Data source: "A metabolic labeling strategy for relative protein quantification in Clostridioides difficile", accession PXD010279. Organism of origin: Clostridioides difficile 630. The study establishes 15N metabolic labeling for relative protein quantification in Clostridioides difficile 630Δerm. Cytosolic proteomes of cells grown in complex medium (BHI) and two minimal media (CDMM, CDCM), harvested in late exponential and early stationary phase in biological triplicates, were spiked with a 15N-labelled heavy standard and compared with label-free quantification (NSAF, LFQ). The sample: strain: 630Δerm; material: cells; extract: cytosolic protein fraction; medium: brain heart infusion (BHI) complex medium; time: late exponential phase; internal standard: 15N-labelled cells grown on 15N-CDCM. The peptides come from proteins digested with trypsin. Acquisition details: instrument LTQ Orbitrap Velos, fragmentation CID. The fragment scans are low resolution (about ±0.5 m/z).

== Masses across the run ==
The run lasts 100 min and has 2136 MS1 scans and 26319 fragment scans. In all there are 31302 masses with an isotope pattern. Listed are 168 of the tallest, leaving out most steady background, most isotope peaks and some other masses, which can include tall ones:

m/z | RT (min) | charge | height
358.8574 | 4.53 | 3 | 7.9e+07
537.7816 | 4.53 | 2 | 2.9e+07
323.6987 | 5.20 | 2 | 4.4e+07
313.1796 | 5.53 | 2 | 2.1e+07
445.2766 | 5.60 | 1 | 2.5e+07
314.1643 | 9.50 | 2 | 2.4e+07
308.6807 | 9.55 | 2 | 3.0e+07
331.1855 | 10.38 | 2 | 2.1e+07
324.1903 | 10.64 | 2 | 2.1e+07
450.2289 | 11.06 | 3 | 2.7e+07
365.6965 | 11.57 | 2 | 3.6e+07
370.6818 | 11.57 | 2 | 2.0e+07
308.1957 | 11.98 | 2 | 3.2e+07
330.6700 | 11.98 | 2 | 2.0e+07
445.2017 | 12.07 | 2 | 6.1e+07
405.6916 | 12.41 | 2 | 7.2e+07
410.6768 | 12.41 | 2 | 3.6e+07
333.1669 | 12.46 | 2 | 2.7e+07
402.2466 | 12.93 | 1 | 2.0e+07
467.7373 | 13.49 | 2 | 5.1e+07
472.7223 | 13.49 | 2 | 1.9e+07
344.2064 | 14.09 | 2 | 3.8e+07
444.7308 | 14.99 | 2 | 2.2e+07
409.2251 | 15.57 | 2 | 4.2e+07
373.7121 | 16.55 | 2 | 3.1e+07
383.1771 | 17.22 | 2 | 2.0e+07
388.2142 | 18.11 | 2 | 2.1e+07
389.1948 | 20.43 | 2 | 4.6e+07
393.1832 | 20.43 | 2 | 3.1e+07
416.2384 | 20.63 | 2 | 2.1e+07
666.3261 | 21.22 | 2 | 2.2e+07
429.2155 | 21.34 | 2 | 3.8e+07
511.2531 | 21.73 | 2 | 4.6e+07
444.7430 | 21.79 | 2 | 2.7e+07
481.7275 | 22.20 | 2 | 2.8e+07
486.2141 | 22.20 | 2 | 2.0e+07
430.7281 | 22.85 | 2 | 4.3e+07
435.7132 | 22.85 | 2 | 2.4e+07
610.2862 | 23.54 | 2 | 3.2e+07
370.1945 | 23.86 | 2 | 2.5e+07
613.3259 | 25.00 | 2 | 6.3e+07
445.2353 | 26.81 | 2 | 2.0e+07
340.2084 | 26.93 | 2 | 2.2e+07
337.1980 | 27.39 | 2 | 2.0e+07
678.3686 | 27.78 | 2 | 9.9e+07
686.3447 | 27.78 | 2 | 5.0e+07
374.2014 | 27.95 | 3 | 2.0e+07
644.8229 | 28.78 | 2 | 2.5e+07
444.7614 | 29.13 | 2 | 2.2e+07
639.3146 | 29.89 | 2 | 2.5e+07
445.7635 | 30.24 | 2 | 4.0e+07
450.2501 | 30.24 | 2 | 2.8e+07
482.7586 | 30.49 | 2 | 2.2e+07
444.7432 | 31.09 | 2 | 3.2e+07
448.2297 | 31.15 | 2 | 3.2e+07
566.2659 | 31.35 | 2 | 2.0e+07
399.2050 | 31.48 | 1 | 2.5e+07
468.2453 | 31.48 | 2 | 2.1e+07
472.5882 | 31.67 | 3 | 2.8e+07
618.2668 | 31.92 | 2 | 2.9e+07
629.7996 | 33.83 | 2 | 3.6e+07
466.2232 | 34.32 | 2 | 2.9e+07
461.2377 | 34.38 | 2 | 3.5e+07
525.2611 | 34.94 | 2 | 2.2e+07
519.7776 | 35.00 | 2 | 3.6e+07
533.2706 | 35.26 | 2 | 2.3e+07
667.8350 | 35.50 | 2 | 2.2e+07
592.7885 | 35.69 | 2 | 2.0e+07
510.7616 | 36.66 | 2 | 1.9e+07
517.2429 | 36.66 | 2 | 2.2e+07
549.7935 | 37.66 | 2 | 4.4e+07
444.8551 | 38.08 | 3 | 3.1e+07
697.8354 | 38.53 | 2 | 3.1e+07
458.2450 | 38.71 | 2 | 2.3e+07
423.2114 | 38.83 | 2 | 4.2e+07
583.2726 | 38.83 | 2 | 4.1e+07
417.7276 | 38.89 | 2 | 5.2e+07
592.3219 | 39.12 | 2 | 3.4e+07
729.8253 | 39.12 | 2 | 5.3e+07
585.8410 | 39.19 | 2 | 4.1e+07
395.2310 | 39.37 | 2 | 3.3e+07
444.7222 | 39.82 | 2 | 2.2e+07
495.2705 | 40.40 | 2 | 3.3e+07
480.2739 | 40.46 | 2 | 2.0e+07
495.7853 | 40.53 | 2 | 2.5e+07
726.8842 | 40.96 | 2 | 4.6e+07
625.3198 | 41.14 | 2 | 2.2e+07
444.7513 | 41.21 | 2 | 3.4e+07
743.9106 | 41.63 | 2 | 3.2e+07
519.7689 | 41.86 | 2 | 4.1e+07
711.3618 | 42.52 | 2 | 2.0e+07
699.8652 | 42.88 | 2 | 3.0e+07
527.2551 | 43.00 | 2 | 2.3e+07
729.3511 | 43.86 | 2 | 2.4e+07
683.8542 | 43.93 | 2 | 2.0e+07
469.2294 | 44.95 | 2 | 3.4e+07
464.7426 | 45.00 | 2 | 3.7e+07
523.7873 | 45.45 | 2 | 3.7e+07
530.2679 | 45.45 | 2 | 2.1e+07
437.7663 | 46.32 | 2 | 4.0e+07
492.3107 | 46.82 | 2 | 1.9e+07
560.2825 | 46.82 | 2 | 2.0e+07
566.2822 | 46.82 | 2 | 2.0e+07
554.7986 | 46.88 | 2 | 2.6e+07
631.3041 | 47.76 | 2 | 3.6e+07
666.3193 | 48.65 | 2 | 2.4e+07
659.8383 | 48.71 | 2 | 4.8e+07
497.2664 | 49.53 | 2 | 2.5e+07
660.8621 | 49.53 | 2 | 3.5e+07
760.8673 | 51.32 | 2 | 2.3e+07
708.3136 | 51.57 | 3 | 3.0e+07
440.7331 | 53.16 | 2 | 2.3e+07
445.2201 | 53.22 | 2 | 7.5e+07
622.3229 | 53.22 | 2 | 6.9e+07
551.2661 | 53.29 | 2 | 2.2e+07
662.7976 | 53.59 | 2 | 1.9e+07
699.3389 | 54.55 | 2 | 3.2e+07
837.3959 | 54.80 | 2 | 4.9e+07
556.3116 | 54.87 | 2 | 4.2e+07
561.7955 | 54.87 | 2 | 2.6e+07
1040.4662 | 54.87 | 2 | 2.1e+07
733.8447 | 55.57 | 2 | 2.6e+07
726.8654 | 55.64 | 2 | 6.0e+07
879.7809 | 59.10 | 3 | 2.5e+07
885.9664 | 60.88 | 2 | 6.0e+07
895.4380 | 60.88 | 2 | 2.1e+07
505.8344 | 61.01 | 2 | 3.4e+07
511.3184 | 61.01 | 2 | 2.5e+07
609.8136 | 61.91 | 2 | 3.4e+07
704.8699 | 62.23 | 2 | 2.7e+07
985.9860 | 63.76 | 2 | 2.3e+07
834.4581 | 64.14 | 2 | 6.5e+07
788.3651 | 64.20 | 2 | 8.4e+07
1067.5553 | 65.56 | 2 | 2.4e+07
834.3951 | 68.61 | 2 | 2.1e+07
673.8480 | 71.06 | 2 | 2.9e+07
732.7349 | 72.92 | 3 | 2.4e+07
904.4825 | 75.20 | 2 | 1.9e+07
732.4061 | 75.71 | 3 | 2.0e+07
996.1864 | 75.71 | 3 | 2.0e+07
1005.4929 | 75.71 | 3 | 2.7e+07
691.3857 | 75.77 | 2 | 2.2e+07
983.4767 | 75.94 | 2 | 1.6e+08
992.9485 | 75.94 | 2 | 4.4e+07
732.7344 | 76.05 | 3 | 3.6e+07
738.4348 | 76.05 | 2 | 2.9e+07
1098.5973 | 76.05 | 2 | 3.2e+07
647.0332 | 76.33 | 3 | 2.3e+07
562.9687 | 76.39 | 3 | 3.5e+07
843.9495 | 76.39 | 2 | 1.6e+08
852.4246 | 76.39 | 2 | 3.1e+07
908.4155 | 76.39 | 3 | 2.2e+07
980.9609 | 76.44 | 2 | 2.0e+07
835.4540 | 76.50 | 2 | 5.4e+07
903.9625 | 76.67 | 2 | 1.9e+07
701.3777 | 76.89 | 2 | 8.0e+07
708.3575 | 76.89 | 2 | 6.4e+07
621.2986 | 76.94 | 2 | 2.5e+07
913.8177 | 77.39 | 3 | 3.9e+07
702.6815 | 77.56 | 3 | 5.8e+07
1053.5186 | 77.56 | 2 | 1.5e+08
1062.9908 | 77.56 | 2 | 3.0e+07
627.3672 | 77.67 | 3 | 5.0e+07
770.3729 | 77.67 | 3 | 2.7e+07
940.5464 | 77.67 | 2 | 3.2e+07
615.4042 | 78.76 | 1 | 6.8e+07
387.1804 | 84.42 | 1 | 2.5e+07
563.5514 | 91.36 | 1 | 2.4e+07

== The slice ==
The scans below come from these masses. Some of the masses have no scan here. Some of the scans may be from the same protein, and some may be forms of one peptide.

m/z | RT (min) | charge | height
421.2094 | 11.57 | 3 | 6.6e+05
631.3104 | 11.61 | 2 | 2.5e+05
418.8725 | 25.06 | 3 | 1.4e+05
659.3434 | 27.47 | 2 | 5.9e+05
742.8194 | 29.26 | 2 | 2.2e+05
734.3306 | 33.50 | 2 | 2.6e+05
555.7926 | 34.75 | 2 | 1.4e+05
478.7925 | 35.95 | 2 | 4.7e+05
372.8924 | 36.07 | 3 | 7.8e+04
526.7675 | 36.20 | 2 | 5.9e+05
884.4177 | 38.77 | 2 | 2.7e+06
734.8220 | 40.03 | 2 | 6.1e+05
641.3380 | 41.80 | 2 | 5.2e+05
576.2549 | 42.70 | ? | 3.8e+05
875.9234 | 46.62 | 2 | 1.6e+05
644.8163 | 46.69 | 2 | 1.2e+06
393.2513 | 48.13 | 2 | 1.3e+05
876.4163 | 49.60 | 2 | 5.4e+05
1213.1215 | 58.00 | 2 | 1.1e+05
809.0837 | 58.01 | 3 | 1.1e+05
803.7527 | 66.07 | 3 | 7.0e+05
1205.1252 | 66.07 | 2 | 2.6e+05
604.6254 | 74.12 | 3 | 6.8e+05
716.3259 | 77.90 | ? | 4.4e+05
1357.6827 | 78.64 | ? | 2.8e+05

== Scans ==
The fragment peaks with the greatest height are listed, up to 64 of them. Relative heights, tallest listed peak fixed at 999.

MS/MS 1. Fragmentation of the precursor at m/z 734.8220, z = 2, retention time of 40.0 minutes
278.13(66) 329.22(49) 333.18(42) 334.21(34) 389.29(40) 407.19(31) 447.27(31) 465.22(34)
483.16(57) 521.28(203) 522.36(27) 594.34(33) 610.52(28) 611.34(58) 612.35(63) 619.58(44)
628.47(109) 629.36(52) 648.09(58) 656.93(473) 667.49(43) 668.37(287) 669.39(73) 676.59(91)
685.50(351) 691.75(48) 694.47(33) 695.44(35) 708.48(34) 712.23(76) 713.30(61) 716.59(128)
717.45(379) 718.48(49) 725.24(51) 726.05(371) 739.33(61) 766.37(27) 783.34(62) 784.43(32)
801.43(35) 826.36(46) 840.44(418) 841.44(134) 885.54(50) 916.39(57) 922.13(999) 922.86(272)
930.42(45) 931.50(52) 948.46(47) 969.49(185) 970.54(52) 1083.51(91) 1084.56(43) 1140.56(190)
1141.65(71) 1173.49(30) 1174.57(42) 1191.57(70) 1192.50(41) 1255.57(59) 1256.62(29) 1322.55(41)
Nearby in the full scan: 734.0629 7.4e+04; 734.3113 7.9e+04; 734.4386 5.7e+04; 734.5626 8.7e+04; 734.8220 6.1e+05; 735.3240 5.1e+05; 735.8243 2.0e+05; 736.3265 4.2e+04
Identified fragments:
  278.13 y2
  407.19 y3
  521.28 y4
  668.37 y5
  739.33 y6
  840.44 y7
  969.49 y8
  1083.51 y9
  1140.56 y10
  1255.57 y11
  628.47 y11 2+
  656.93 y12 2+
  685.50 y13 2+
  329.22 b4
  801.43 b9
  948.46 b10
  1191.57 b12
  1322.55 b13
  389.29 y3-H2O
  676.59 y13-H2O 2+
  483.16 b6-NH3
  611.34 b7-H2O
  612.35 b7-NH3
  712.23 b8-H2O
  783.34 b9-H2O
  930.42 b10-H2O
  931.50 b10-NH3
  1173.49 b12-H2O
  1174.57 b12-NH3
  726.05 p-H2O 2+
  522.36 y4 iso1
  669.39 y5 iso1
  841.44 y7 iso1
  970.54 y8 iso1
  1084.56 y9 iso1
  1141.65 y10 iso1
  1192.50 b12 iso1
  1256.62 y11 iso1
Candidate: VGGN[Deamidated]GNETAFNEMK - 0.99
Protein: Hemagglutinin/adhesin cwpV (cwpV, Q188W0)

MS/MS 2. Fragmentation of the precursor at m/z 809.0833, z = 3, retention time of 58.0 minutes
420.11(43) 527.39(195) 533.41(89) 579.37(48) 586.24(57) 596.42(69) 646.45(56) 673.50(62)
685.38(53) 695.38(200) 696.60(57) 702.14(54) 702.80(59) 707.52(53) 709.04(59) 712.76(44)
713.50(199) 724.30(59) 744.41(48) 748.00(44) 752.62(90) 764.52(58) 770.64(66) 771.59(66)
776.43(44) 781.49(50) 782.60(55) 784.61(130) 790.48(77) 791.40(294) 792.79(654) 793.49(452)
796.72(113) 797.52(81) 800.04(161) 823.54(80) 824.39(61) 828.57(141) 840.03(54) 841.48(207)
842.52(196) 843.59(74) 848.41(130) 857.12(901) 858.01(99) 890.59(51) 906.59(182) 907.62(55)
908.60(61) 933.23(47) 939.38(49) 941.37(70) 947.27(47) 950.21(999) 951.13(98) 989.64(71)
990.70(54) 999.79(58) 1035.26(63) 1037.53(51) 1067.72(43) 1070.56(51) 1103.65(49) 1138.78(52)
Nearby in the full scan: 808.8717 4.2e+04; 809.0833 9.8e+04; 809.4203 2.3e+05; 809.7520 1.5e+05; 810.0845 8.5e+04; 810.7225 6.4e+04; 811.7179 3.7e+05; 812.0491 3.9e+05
Identified fragments:
  533.41 y5
  646.45 y6
  989.64 y9
  1103.65 y10
  673.50 y12 2+
  709.04 y13 2+
  828.57 y16 2+
  857.12 y17 2+
  906.59 y18 2+
  950.21 y19 2+
  999.79 y20 2+
  1035.26 y21 2+
  527.39 b6
  713.50 b8
  770.64 b9
  890.59 b19 2+
  695.38 b8-H2O
  823.54 b10-H2O
  792.79 b17 2+ or y15 2+
  990.70 y9 iso1
Candidate: GLADAVSVGAPAAQNNM[Oxidation]PVILADSK - 0.99
Protein: Hemagglutinin/adhesin cwpV (cwpV, Q188W0)

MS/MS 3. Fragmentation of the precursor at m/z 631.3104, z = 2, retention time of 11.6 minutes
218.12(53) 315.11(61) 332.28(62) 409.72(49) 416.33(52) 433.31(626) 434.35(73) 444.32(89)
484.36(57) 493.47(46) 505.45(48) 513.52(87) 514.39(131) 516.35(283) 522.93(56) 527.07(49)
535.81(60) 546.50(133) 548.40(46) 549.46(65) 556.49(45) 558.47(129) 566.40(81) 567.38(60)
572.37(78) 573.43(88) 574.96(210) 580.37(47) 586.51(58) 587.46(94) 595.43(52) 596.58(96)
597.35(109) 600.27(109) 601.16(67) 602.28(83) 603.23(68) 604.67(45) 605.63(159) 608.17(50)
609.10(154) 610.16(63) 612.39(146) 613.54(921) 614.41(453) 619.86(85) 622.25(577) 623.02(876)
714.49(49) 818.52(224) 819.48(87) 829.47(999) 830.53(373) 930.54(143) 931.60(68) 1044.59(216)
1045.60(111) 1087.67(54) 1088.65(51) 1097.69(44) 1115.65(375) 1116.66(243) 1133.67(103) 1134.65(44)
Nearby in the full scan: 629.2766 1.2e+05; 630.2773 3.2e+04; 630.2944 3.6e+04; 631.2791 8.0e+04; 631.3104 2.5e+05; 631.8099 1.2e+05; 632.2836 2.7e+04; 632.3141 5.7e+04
Identified fragments:
  218.12 y2
  332.28 y3
  433.31 y4
  548.40 y5
  818.52 y7
  409.72 y7 2+
  546.50 y10 2+
  574.96 y11 2+
  444.32 b5
  600.27 b6
  714.49 b7
  829.47 b8
  930.54 b9
  1044.59 b10
  1115.65 b11
  558.47 b11 2+
  1097.69 b11-H2O
  572.37 a6
  1087.67 a11
  622.25 p-H2O 2+
  434.35 y4 iso1
  819.48 y7 iso1
  830.53 b8 iso1
  931.60 b9 iso1
  1045.60 b10 iso1
  1116.66 b11 iso1
Candidate: LGGTDRNDTNAK - 0.99
Protein: Hemagglutinin/adhesin cwpV (cwpV, Q188W0)

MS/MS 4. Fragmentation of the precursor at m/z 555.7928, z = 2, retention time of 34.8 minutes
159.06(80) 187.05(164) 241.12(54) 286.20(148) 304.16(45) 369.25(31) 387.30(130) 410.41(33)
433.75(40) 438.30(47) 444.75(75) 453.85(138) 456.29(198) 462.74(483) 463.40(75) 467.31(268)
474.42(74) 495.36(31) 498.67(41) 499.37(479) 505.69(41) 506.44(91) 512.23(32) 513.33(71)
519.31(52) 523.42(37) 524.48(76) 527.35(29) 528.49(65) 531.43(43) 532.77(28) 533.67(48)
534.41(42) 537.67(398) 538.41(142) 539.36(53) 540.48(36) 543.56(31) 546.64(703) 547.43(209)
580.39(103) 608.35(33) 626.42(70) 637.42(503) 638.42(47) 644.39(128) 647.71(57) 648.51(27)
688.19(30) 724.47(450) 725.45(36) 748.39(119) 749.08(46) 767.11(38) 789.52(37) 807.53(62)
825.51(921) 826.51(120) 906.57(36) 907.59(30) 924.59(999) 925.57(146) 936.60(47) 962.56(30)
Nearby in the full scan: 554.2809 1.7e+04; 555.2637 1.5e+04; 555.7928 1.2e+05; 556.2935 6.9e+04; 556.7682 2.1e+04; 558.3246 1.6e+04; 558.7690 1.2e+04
Identified fragments:
  304.16 y2
  467.31 y3
  580.39 y4
  637.42 y5
  724.47 y6
  825.51 y7
  924.59 y8
  462.74 y8 2+
  187.05 b2
  286.20 b3
  387.30 b4
  474.42 b5
  531.43 b6
  644.39 b7
  936.60 b9
  906.57 y8-H2O
  453.85 y8-H2O 2+
  369.25 b4-H2O
  456.29 b5-H2O
  513.33 b6-H2O
  626.42 b7-H2O
  789.52 b8-H2O
  546.64 p-H2O 2+
  638.42 y5 iso1
  725.45 y6 iso1
  826.51 y7 iso1
  925.57 y8 iso1
Candidate: SVVTSGIYER - 0.99
Protein: FAD:protein FMN transferase (CD630_24830, Q182H0)

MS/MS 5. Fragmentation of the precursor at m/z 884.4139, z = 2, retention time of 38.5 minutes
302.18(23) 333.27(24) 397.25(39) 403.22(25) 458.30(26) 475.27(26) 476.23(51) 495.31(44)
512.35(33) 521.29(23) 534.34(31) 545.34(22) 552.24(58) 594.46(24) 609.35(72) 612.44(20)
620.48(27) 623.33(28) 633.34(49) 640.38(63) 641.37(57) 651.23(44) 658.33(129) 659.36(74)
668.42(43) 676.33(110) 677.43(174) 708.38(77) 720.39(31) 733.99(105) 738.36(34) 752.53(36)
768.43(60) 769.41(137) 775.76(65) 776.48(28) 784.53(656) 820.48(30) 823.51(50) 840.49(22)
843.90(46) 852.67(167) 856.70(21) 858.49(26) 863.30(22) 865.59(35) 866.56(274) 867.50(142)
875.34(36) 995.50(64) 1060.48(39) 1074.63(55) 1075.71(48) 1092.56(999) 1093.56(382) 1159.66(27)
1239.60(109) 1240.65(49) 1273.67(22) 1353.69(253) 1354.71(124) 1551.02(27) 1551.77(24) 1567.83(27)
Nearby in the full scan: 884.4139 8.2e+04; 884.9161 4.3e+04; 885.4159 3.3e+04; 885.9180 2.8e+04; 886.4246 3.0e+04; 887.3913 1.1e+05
Identified fragments:
  495.31 y4
  609.35 y5
  708.38 y6
  823.51 y7
  995.50 y9
  1092.56 y10
  1239.60 y11
  620.48 y11 2+
  1353.69 y12
  677.43 y12 2+
  733.99 y13 2+
  1567.83 y14
  784.53 y14 2+
  302.18 b3
  676.33 b6
  1060.48 b10
  1159.66 b11
  1273.67 b12
  1074.63 y10-H2O
  397.25 b4-H2O
  512.35 b5-NH3
  658.33 b6-H2O
  1093.56 y10 iso1
  1240.65 y11 iso1
  1354.71 y12 iso1
Candidate: TVTINM[Oxidation]PN[Deamidated]GDVNNYAK - 0.95
Protein: Hemagglutinin/adhesin cwpV (cwpV, Q188W0)

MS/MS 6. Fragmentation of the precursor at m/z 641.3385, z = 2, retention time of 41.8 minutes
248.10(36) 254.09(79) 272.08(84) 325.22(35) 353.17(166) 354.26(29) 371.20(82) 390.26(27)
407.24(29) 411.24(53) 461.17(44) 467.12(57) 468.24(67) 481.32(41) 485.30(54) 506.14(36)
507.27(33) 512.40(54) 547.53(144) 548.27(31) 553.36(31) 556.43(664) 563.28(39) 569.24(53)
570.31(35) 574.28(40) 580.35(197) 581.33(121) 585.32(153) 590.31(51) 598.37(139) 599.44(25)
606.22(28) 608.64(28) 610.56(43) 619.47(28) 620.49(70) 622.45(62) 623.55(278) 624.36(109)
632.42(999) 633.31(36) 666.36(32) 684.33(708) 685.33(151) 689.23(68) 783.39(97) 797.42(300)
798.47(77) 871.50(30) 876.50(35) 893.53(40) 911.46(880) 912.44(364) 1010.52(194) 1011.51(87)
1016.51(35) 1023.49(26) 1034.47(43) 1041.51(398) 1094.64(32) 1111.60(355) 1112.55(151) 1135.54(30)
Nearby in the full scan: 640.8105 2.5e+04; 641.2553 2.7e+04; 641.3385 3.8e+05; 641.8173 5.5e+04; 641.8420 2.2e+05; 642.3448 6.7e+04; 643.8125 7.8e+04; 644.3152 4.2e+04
Identified fragments:
  248.10 y2
  411.24 y3
  512.40 y4
  569.24 y5
  684.33 y6
  797.42 y7
  911.46 y8
  1010.52 y9
  1111.60 y10
  556.43 y10 2+
  272.08 b3
  371.20 b4
  485.30 b5
  598.37 b6
  871.50 b9
  1034.47 b10
  1135.54 b11
  666.36 y6-H2O
  893.53 y8-H2O
  1094.64 y10-NH3
  547.53 y10-H2O 2+
  254.09 b3-H2O
  353.17 b4-H2O
  468.24 b5-NH3
  580.35 b6-H2O
  1016.51 b10-H2O
  632.42 p-H2O 2+
  599.44 b6 iso1
  685.33 y6 iso1
  798.47 y7 iso1
  912.44 y8 iso1
  1011.51 y9 iso1
  1112.55 y10 iso1
Candidate: AVTVNLN[Deamidated]GTYTK - 0.95
Protein: Hemagglutinin/adhesin cwpV (cwpV, Q188W0)

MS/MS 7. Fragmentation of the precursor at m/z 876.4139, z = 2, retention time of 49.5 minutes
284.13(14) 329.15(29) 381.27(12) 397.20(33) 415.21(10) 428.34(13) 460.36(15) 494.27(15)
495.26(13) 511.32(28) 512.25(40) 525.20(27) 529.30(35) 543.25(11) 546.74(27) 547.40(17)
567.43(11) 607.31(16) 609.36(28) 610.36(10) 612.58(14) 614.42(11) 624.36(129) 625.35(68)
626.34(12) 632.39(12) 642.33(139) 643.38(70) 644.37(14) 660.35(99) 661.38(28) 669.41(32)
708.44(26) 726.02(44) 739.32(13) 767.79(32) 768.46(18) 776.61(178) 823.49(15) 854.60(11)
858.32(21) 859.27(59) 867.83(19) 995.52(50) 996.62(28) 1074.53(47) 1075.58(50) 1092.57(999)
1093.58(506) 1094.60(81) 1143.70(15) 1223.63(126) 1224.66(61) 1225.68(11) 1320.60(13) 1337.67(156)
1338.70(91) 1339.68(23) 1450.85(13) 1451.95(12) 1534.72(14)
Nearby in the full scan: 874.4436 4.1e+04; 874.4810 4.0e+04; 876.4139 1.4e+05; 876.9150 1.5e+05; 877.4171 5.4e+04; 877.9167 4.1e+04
Compared with scan 5, the neutral mass is about 16.00 Da lighter. Shared peaks include scan 5's y5, y6, y7, y9 and y10. Shifted by that mass, divided by the ion's charge: scan 5's b6 to 660.35, y11 to 1223.63, y12 to 1337.67, y12 2+ to 669.41, y13 2+ to 726.02.
Identified fragments:
  381.27 y3
  609.36 y5
  708.44 y6
  823.49 y7
  995.52 y9
  1092.57 y10
  546.74 y10 2+
  1223.63 y11
  1337.67 y12
  669.41 y12 2+
  726.02 y13 2+
  776.61 y14 2+
  529.30 b5
  660.35 b6
  1074.53 y10-H2O
  1075.58 y10-NH3
  397.20 b4-H2O
  511.32 b5-H2O
  512.25 b5-NH3
  642.33 b6-H2O
  610.36 y5 iso1
  661.38 b6 iso1
  996.62 y9 iso1
  1093.58 y10 iso1
  1224.66 y11 iso1
  1338.70 y12 iso1
Candidate: TVTINMPN[Deamidated]GDVNNYAK - 0.95
Protein: Hemagglutinin/adhesin cwpV (cwpV, Q188W0)

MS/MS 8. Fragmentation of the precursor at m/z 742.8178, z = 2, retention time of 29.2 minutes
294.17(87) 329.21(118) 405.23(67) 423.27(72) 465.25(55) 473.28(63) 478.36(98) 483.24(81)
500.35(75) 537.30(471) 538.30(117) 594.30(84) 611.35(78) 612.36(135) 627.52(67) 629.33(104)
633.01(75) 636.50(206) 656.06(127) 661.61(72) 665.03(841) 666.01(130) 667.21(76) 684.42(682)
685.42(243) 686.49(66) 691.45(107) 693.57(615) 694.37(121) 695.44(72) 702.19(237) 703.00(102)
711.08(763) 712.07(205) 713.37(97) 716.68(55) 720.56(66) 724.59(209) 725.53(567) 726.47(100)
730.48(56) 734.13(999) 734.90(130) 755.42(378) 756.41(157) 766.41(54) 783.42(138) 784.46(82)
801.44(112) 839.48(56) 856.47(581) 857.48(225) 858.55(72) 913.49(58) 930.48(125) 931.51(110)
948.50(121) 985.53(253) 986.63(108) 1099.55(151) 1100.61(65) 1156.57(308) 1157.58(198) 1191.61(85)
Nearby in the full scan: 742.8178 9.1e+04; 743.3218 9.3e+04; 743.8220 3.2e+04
Compared with scan 1, this peptide measures about 15.99 Da heavier. Recurring here: that scan's b4, b9, b10 and b12. Moved by the same mass: that scan's y2 to 294.17, y3 to 423.27, y4 to 537.30, y5 to 684.42, y6 to 755.42.
Identified fragments:
  294.17 y2
  423.27 y3
  537.30 y4
  684.42 y5
  755.42 y6
  856.47 y7
  985.53 y8
  1099.55 y9
  1156.57 y10
  636.50 y11 2+
  665.03 y12 2+
  693.57 y13 2+
  329.21 b4
  500.35 b6
  629.33 b7
  730.48 b8
  801.44 b9
  948.50 b10
  1191.61 b12
  405.23 y3-H2O
  839.48 y7-NH3
  627.52 y11-H2O 2+
  483.24 b6-NH3
  611.35 b7-H2O
  612.36 b7-NH3
  713.37 b8-NH3
  783.42 b9-H2O
  930.48 b10-H2O
  734.13 p-H2O 2+
  538.30 y4 iso1
  685.42 y5 iso1
  756.41 y6 iso1
  784.46 b9-H2O iso1
  857.48 y7 iso1
  986.63 y8 iso1
  1100.61 y9 iso1
  1157.58 y10 iso1
Candidate: VGGN[Deamidated]GNETAFNEM[Oxidation]K - 0.98
Protein: Hemagglutinin/adhesin cwpV (cwpV, Q188W0)

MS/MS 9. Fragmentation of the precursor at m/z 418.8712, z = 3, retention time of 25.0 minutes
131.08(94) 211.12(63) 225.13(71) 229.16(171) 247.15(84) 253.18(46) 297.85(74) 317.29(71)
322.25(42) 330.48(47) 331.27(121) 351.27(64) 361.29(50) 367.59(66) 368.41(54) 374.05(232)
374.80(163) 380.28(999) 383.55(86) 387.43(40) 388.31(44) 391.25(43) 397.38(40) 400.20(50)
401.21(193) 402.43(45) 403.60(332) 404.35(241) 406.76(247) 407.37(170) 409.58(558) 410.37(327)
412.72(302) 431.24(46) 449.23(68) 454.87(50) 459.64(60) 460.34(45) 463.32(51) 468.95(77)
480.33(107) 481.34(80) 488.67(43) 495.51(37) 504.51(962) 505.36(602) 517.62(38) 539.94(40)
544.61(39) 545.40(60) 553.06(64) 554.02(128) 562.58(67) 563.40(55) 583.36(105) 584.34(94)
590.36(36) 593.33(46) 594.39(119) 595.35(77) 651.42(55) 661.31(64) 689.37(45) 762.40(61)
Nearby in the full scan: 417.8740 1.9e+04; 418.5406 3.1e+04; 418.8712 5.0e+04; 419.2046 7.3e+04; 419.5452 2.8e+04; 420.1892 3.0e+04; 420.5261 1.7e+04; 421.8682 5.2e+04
Identified fragments: none
Candidate: unknown

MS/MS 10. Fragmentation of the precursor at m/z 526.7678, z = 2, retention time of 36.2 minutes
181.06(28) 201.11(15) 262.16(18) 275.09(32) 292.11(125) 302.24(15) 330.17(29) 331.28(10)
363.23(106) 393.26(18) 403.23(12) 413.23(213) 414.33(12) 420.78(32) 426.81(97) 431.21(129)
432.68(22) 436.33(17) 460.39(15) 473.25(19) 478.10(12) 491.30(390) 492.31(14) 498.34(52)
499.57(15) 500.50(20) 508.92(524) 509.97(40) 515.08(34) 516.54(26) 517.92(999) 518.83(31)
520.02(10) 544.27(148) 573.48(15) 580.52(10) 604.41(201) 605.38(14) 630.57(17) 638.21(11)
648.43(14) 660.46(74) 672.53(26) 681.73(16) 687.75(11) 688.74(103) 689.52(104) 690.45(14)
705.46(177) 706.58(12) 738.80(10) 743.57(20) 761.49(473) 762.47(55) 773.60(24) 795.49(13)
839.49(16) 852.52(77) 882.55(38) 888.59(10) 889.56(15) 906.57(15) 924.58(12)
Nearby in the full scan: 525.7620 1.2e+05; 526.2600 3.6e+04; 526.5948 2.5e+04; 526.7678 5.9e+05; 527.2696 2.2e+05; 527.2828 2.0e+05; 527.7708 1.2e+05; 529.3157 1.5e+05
Identified fragments:
  363.23 y3
  491.30 y4
  604.41 y5
  705.46 y6
  852.52 y7
  426.81 y7 2+
  330.17 b3-H2O
  431.21 b4-H2O
  544.27 b5-H2O
  672.53 b6-H2O
  517.92 p-H2O 2+
  492.31 y4 iso1
  605.38 y5 iso1
  706.58 y6 iso1
Candidate: EAFTIQTDK - 0.99
Protein: Hemagglutinin/adhesin cwpV (cwpV, Q188W0)

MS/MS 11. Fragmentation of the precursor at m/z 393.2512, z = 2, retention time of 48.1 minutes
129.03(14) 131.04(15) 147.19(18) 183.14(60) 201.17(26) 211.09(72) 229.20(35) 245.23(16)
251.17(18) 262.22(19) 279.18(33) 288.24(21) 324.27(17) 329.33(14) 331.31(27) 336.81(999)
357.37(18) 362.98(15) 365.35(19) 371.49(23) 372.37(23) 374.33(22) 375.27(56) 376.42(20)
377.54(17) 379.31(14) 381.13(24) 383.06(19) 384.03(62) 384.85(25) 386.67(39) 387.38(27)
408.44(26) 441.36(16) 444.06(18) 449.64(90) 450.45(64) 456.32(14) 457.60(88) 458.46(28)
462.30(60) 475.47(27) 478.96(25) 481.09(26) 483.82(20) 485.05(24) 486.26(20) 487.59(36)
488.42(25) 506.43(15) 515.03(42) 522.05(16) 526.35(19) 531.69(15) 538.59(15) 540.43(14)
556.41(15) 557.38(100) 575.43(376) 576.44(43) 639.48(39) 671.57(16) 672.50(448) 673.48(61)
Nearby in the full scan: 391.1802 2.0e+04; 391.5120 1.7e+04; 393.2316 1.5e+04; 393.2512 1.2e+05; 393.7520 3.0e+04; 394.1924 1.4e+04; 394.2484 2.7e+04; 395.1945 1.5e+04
Identified fragments:
  331.31 y3
  462.30 y4
  575.43 y5
  288.24 y5 2+
  672.50 y6
  336.81 y6 2+
  639.48 b6
  557.38 y5-H2O
  183.14 a2
  576.44 y5 iso1
  673.48 y6 iso1
Candidate: LPLMALK - 0.99
Protein: Oxidoreductase (CD630_31910, Q181V5)

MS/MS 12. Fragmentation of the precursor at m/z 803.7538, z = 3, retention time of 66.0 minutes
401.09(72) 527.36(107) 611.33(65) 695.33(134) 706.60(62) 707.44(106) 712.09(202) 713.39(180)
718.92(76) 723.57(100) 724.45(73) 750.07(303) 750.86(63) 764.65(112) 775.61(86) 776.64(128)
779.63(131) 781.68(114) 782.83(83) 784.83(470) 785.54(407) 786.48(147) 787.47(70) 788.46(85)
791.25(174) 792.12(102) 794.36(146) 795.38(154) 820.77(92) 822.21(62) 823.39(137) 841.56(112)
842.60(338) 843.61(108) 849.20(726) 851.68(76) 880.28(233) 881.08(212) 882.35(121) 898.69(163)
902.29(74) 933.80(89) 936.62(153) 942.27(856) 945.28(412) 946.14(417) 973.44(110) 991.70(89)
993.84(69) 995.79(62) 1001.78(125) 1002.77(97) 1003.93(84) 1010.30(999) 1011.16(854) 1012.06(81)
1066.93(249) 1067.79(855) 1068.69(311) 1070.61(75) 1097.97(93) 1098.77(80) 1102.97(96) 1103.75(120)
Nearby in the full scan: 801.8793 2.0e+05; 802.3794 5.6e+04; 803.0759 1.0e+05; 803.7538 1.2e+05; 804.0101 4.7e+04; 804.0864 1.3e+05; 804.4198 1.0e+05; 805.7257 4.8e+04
Relative to scan 2, the neutral mass is about 15.99 Da lighter. The peaks in common include scan 2's b6 and b8. Moved by the same mass, divided by the ion's charge: that scan's b19 2+ to 882.35, y9 to 973.44, y16 2+ to 820.77, y17 2+ to 849.20, y18 2+ to 898.69.
Identified fragments:
  842.60 y8
  973.44 y9
  820.77 y16 2+
  849.20 y17 2+
  898.69 y18 2+
  942.27 y19 2+
  991.70 y20 2+
  527.36 b6
  713.39 b8
  841.56 b10
  718.92 b16 2+
  882.35 b19 2+
  995.79 b21 2+
  1070.61 y10-NH3
  695.33 b8-H2O
  823.39 b10-H2O
  784.83 y15 2+ or b17 2+
  843.61 y8 iso1
Candidate: GLADAVSVGAPAAQNNMPVILADSK - 0.90
Protein: Hemagglutinin/adhesin cwpV (cwpV, Q188W0)

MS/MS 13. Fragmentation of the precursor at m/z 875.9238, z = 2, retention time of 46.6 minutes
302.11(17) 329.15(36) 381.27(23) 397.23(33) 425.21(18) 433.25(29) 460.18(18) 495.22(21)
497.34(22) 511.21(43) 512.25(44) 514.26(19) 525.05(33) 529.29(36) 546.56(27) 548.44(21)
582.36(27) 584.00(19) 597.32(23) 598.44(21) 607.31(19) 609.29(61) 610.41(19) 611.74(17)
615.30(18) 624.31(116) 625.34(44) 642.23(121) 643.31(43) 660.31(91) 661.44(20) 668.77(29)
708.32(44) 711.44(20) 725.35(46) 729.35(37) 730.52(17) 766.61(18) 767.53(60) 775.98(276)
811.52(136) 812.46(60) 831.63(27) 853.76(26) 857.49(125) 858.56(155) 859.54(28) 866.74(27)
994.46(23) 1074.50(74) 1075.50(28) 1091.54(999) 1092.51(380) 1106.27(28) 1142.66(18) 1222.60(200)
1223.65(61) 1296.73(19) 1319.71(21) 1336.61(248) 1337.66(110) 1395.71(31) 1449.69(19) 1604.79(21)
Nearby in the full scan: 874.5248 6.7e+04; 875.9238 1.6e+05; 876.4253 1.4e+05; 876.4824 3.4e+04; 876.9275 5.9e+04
Against scan 7, this peptide measures about 0.98 Da lighter. Recurring here: that scan's b5, b6, y3, y5 and y6.
Identified fragments:
  381.27 y3
  495.22 y4
  609.29 y5
  708.32 y6
  994.46 y9
  1091.54 y10
  1222.60 y11
  1336.61 y12
  668.77 y12 2+
  725.35 y13 2+
  775.98 y14 2+
  529.29 b5
  660.31 b6
  1604.79 b15
  1074.50 y10-NH3
  397.23 b4-H2O
  511.21 b5-H2O
  512.25 b5-NH3
  642.23 b6-H2O
  729.35 a7
  610.41 y5 iso1
  661.44 b6 iso1
  1075.50 y10-NH3 iso1
  1092.51 y10 iso1
  1223.65 y11 iso1
  1337.66 y12 iso1
Candidate: TVTINMPNGDVNNYAK - 0.99
Protein: Hemagglutinin/adhesin cwpV (cwpV, Q188W0)

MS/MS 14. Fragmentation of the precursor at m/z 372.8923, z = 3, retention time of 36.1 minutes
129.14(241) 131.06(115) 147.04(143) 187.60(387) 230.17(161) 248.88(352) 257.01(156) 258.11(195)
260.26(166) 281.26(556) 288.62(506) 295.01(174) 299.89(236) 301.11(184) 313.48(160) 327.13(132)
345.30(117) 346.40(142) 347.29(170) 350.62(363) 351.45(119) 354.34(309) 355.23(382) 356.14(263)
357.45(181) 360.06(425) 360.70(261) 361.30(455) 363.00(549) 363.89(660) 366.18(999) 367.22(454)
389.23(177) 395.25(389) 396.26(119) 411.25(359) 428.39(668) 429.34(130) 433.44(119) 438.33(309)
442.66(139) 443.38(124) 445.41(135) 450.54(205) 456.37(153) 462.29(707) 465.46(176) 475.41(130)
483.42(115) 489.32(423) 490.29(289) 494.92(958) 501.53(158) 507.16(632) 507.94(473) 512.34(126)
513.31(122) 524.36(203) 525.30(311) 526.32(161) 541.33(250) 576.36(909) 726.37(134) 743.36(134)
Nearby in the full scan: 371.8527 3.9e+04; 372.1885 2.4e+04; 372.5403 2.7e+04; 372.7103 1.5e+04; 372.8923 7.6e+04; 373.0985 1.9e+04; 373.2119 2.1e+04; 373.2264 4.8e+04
Identified fragments:
  147.04 y1
  489.32 y4
  576.36 y5
  288.62 y5 2+
  345.30 y6 2+
  438.33 y8 2+
  494.92 y9 2+
  428.39 b4
  541.33 b5
  743.36 b7
  429.34 b4 iso1
Candidate: KLDAISDVKK - 0.99
Protein: Hemagglutinin/adhesin cwpV (cwpV, Q188W0)

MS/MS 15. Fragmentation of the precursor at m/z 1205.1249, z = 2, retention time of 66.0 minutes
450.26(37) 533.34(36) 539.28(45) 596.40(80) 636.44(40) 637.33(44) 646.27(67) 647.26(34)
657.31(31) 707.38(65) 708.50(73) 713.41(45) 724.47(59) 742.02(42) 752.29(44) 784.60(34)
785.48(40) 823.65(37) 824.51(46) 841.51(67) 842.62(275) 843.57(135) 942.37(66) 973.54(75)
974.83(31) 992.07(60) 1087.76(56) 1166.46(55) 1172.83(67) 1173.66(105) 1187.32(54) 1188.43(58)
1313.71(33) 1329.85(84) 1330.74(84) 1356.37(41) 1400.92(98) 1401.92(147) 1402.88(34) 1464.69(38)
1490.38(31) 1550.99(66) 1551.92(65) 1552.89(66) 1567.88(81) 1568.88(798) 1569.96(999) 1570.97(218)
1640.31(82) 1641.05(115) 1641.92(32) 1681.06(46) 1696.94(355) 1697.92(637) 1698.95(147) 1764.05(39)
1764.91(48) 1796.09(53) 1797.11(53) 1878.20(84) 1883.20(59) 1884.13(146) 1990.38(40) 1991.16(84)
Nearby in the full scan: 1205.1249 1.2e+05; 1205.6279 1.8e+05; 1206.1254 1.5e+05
Same neutral mass as scan 12, in a different charge state and at about the same time. Shared peaks include scan 12's b8, b10, y8, y9 and y19 2+.
Identified fragments:
  533.34 y5
  842.62 y8
  973.54 y9
  1087.76 y10
  1329.85 y12
  1400.92 y13
  1568.88 y15
  1696.94 y17
  1796.09 y18
  1883.20 y19
  942.37 y19 2+
  713.41 b8
  841.51 b10
  1567.88 b17
  1764.05 b19
  1990.38 b21
  596.40 b7-H2O
  752.29 b9-H2O
  823.65 b10-H2O
  843.57 y8 iso1
  1330.74 y12 iso1
  1764.91 b19 iso1
  1797.11 y18 iso1
Candidate: GLADAVSVGAPAAQNNMPVILADSK - 0.99
Protein: Hemagglutinin/adhesin cwpV (cwpV, Q188W0)

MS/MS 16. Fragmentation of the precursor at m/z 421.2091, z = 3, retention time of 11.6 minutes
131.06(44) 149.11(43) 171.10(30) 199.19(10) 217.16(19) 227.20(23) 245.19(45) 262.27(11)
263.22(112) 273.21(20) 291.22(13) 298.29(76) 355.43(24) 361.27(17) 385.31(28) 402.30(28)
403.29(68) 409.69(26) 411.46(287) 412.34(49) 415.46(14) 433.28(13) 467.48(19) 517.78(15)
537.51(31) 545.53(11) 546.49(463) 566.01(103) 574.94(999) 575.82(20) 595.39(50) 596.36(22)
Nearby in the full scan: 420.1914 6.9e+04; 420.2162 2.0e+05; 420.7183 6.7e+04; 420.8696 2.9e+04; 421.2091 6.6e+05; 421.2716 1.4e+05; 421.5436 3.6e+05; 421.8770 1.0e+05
The same neutral mass as scan 3, at another charge and at about the same time. Shared peaks include scan 3's y7 2+, y10 2+ and y11 2+.
Identified fragments:
  409.69 y7 2+
  546.49 y10 2+
  574.94 y11 2+
  171.10 b2
  566.01 y11-H2O 2+
Candidate: LGGTDRNDTNAK - 0.99
Protein: Hemagglutinin/adhesin cwpV (cwpV, Q188W0)

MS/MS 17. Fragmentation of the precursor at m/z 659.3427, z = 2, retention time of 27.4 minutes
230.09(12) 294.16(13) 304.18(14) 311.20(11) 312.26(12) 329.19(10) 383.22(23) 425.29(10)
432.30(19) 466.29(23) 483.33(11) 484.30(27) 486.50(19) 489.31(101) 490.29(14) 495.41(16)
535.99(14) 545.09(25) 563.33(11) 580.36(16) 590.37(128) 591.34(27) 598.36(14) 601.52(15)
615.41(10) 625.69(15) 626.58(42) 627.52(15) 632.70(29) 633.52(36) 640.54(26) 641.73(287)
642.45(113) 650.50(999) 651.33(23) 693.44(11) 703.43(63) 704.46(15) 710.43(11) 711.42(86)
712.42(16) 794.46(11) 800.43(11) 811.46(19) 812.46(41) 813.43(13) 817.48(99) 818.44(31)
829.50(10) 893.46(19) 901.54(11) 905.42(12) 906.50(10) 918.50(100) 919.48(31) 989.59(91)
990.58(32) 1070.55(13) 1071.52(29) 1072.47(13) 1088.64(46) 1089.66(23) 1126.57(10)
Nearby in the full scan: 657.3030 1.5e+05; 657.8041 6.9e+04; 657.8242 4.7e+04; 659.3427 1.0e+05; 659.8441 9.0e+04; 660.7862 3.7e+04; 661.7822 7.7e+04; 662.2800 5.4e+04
Identified fragments:
  489.31 y4
  590.37 y5
  703.43 y6
  817.48 y7
  918.50 y8
  989.59 y9
  1088.64 y10
  545.09 y10 2+
  1071.52 y10-NH3
  383.22 b4-NH3
  484.30 b5-NH3
  711.42 b7-NH3
  812.46 b8-NH3
  650.50 p-H2O 2+
  490.29 y4 iso1
  591.34 y5 iso1
  704.46 y6 iso1
  712.42 b7-NH3 iso1
  813.43 b8-NH3 iso1
  818.44 y7 iso1
  919.48 y8 iso1
  990.58 y9 iso1
  1072.47 y10-NH3 iso1
  1089.66 y10 iso1
Candidate: QTVATNLTGQER - 0.99
Protein: Hemagglutinin/adhesin cwpV (cwpV, Q188W0)

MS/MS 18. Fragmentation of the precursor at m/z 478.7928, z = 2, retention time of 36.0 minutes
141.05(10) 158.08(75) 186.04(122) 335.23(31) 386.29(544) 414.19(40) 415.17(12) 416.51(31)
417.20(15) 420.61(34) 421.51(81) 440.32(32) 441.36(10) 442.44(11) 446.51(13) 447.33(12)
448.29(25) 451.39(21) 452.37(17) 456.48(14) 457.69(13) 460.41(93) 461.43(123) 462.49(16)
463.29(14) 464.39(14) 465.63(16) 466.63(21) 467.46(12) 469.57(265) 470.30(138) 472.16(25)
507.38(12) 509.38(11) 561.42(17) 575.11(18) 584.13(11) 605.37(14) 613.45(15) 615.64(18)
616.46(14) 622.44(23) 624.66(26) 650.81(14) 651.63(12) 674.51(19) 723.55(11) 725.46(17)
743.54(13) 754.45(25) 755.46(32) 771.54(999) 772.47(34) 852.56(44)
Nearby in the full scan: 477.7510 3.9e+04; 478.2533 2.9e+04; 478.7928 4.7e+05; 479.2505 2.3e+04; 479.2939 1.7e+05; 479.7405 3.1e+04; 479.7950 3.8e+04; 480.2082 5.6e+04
Identified fragments:
  335.23 y3
  448.29 y4
  771.54 y7
  386.29 y7 2+
  186.04 b2
  622.44 b6
  754.45 y7-NH3
  158.08 a2
  469.57 p-H2O 2+
  772.47 y7 iso1
Candidate: NAPILLTSK - 0.99
Protein: Hemagglutinin/adhesin cwpV (cwpV, Q188W0)

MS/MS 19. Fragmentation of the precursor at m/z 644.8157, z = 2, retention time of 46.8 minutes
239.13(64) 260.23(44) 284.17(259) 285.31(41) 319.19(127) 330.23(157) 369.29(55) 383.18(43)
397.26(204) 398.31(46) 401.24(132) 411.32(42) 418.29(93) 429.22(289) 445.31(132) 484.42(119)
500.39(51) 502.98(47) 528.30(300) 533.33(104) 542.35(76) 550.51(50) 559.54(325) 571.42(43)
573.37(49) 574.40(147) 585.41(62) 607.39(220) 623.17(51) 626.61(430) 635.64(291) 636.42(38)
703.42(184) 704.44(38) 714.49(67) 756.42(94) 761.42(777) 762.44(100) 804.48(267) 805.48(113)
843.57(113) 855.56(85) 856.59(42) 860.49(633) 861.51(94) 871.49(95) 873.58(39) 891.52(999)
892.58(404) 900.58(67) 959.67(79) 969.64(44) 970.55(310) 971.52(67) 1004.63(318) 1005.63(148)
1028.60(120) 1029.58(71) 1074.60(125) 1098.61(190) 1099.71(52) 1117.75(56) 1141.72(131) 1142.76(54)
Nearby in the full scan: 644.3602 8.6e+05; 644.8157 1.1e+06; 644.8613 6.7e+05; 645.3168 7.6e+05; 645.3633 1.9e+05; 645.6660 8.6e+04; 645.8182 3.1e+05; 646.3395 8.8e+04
Identified fragments:
  319.19 y3
  418.29 y4
  533.33 y5
  761.42 y7
  860.49 y8
  959.67 y9
  1074.60 y10
  330.23 b3
  429.22 b4
  528.30 b5
  756.42 b7
  871.49 b8
  970.55 b9
  1098.61 b10
  607.39 b11 2+
  411.32 b4-H2O
  500.39 a5
  401.24 a4 or y4-NH3
  762.44 y7 iso1
  861.51 y8 iso1
  971.52 b9 iso1
  1099.71 b10 iso1
Candidate: VDDVVIDDVKDG - 0.99
Protein: Hemagglutinin/adhesin cwpV (cwpV, Q188W0)

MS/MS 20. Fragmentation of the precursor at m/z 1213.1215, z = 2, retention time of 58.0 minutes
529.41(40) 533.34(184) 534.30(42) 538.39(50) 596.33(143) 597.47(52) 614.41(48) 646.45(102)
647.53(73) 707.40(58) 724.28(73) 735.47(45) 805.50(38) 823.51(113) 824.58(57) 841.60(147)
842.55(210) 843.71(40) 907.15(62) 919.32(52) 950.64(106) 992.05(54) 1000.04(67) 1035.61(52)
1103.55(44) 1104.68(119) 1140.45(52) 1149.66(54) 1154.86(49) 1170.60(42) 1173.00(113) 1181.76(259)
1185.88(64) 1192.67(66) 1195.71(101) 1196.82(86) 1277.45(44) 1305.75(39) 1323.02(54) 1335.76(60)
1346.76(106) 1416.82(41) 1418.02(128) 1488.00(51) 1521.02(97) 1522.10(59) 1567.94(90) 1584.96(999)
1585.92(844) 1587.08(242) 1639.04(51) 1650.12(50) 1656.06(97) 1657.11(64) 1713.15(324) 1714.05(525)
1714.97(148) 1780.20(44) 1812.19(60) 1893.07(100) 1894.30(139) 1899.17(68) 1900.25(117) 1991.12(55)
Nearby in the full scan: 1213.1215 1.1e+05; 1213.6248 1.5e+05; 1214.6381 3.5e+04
The same neutral mass as scan 2, in a different charge state and at about the same time. Recurring here: scan 2's y5, y6 and y10.
Identified fragments:
  533.34 y5
  646.45 y6
  842.55 y8
  1103.55 y10
  1416.82 y13
  1488.00 y14
  1584.96 y15
  1656.06 y16
  1713.15 y17
  1812.19 y18
  1899.17 y19
  614.41 b7
  841.60 b10
  1323.02 b15
  1780.20 b19
  1893.07 b20
  1567.94 y15-NH3
  1639.04 y16-NH3
  596.33 b7-H2O
  823.51 b10-H2O
  1305.75 b15-NH3
  534.30 y5 iso1
  597.47 b7-H2O iso1
  843.71 y8 iso1
  1585.92 y15 iso1
  1657.11 y16 iso1
Candidate: GLADAVSVGAPAAQNNM[Oxidation]PVILADSK - 0.90
Protein: Hemagglutinin/adhesin cwpV (cwpV, Q188W0)

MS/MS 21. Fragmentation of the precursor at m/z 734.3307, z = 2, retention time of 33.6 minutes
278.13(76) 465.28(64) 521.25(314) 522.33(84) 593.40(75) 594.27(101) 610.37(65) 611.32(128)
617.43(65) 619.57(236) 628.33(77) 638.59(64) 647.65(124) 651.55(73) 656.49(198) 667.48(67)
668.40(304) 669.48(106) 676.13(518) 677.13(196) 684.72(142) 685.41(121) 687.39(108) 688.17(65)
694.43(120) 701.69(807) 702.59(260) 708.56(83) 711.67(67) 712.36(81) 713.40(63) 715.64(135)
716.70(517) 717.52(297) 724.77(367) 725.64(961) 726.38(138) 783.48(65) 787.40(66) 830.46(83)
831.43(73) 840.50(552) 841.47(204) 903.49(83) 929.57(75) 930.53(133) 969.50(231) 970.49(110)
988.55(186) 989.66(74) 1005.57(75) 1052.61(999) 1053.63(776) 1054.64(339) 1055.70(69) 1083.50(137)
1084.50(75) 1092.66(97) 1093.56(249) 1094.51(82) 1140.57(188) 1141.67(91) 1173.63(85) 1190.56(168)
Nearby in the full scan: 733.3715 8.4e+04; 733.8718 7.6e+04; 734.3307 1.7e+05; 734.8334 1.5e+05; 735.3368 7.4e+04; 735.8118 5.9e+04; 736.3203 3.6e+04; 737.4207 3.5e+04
Relative to scan 1, the neutral mass is about 0.98 Da lighter. Recurring here: scan 1's y2, y4, y5, y7, y8, y9, y10 and y12 2+.
Identified fragments:
  278.13 y2
  521.25 y4
  668.40 y5
  840.50 y7
  969.50 y8
  1083.50 y9
  1140.57 y10
  656.49 y12 2+
  628.33 b7
  1190.56 b12
  610.37 b7-H2O
  611.32 b7-NH3
  712.36 b8-NH3
  783.48 b9-NH3
  929.57 b10-H2O
  930.53 b10-NH3
  1173.63 b12-NH3
  725.64 p-H2O 2+
  522.33 y4 iso1
  669.48 y5 iso1
  841.47 y7 iso1
  970.49 y8 iso1
  1084.50 y9 iso1
  1141.67 y10 iso1
Candidate: VGGNGNETAFNEMK - 0.99
Protein: Hemagglutinin/adhesin cwpV (cwpV, Q188W0)

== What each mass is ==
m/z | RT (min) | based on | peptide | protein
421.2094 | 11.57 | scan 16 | LGGTDRNDTNAK | cwpV
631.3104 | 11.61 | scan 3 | LGGTDRNDTNAK | cwpV
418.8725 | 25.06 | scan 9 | unknown | -
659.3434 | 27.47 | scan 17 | QTVATNLTGQER | cwpV
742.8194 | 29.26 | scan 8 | VGGN[Deamidated]GNETAFNEM[Oxidation]K | cwpV
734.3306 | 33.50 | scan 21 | VGGNGNETAFNEMK | cwpV
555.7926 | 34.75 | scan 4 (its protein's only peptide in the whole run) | SVVTSGIYER | FAD:protein FMN transferase (Q182H0) (rests on one peptide)
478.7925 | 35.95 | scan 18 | NAPILLTSK | cwpV
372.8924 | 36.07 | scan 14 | KLDAISDVKK | cwpV
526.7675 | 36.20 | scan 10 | EAFTIQTDK | cwpV
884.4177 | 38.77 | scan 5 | TVTINM[Oxidation]PN[Deamidated]GDVNNYAK | cwpV
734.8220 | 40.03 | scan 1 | VGGN[Deamidated]GNETAFNEMK | cwpV
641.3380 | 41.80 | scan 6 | AVTVNLN[Deamidated]GTYTK | cwpV
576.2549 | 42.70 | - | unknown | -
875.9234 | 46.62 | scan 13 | TVTINMPNGDVNNYAK | cwpV
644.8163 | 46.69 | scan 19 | VDDVVIDDVKDG | cwpV
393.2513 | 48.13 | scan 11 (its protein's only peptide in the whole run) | LPLMALK | Oxidoreductase (Q181V5) (rests on one peptide)
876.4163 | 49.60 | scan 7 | TVTINMPN[Deamidated]GDVNNYAK | cwpV
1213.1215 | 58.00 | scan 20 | GLADAVSVGAPAAQNNM[Oxidation]PVILADSK | cwpV
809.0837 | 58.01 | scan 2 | GLADAVSVGAPAAQNNM[Oxidation]PVILADSK | cwpV
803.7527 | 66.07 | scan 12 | GLADAVSVGAPAAQNNMPVILADSK | cwpV
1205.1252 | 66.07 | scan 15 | GLADAVSVGAPAAQNNMPVILADSK | cwpV
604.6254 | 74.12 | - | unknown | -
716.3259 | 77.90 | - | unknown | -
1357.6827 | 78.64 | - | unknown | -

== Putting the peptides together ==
- Scans 1, 2, 3, 5, 6, 7, 8, 10, 12, 13, 14, 15, 16, 17, 18, 19, 20 and 21: 10 peptides of Hemagglutinin/adhesin cwpV (cwpV, Q188W0). These scans cover residues 28-39, 79-87, 148-157, 166-190, 231-242, 312-325 and 364-412 of its 1622 residues.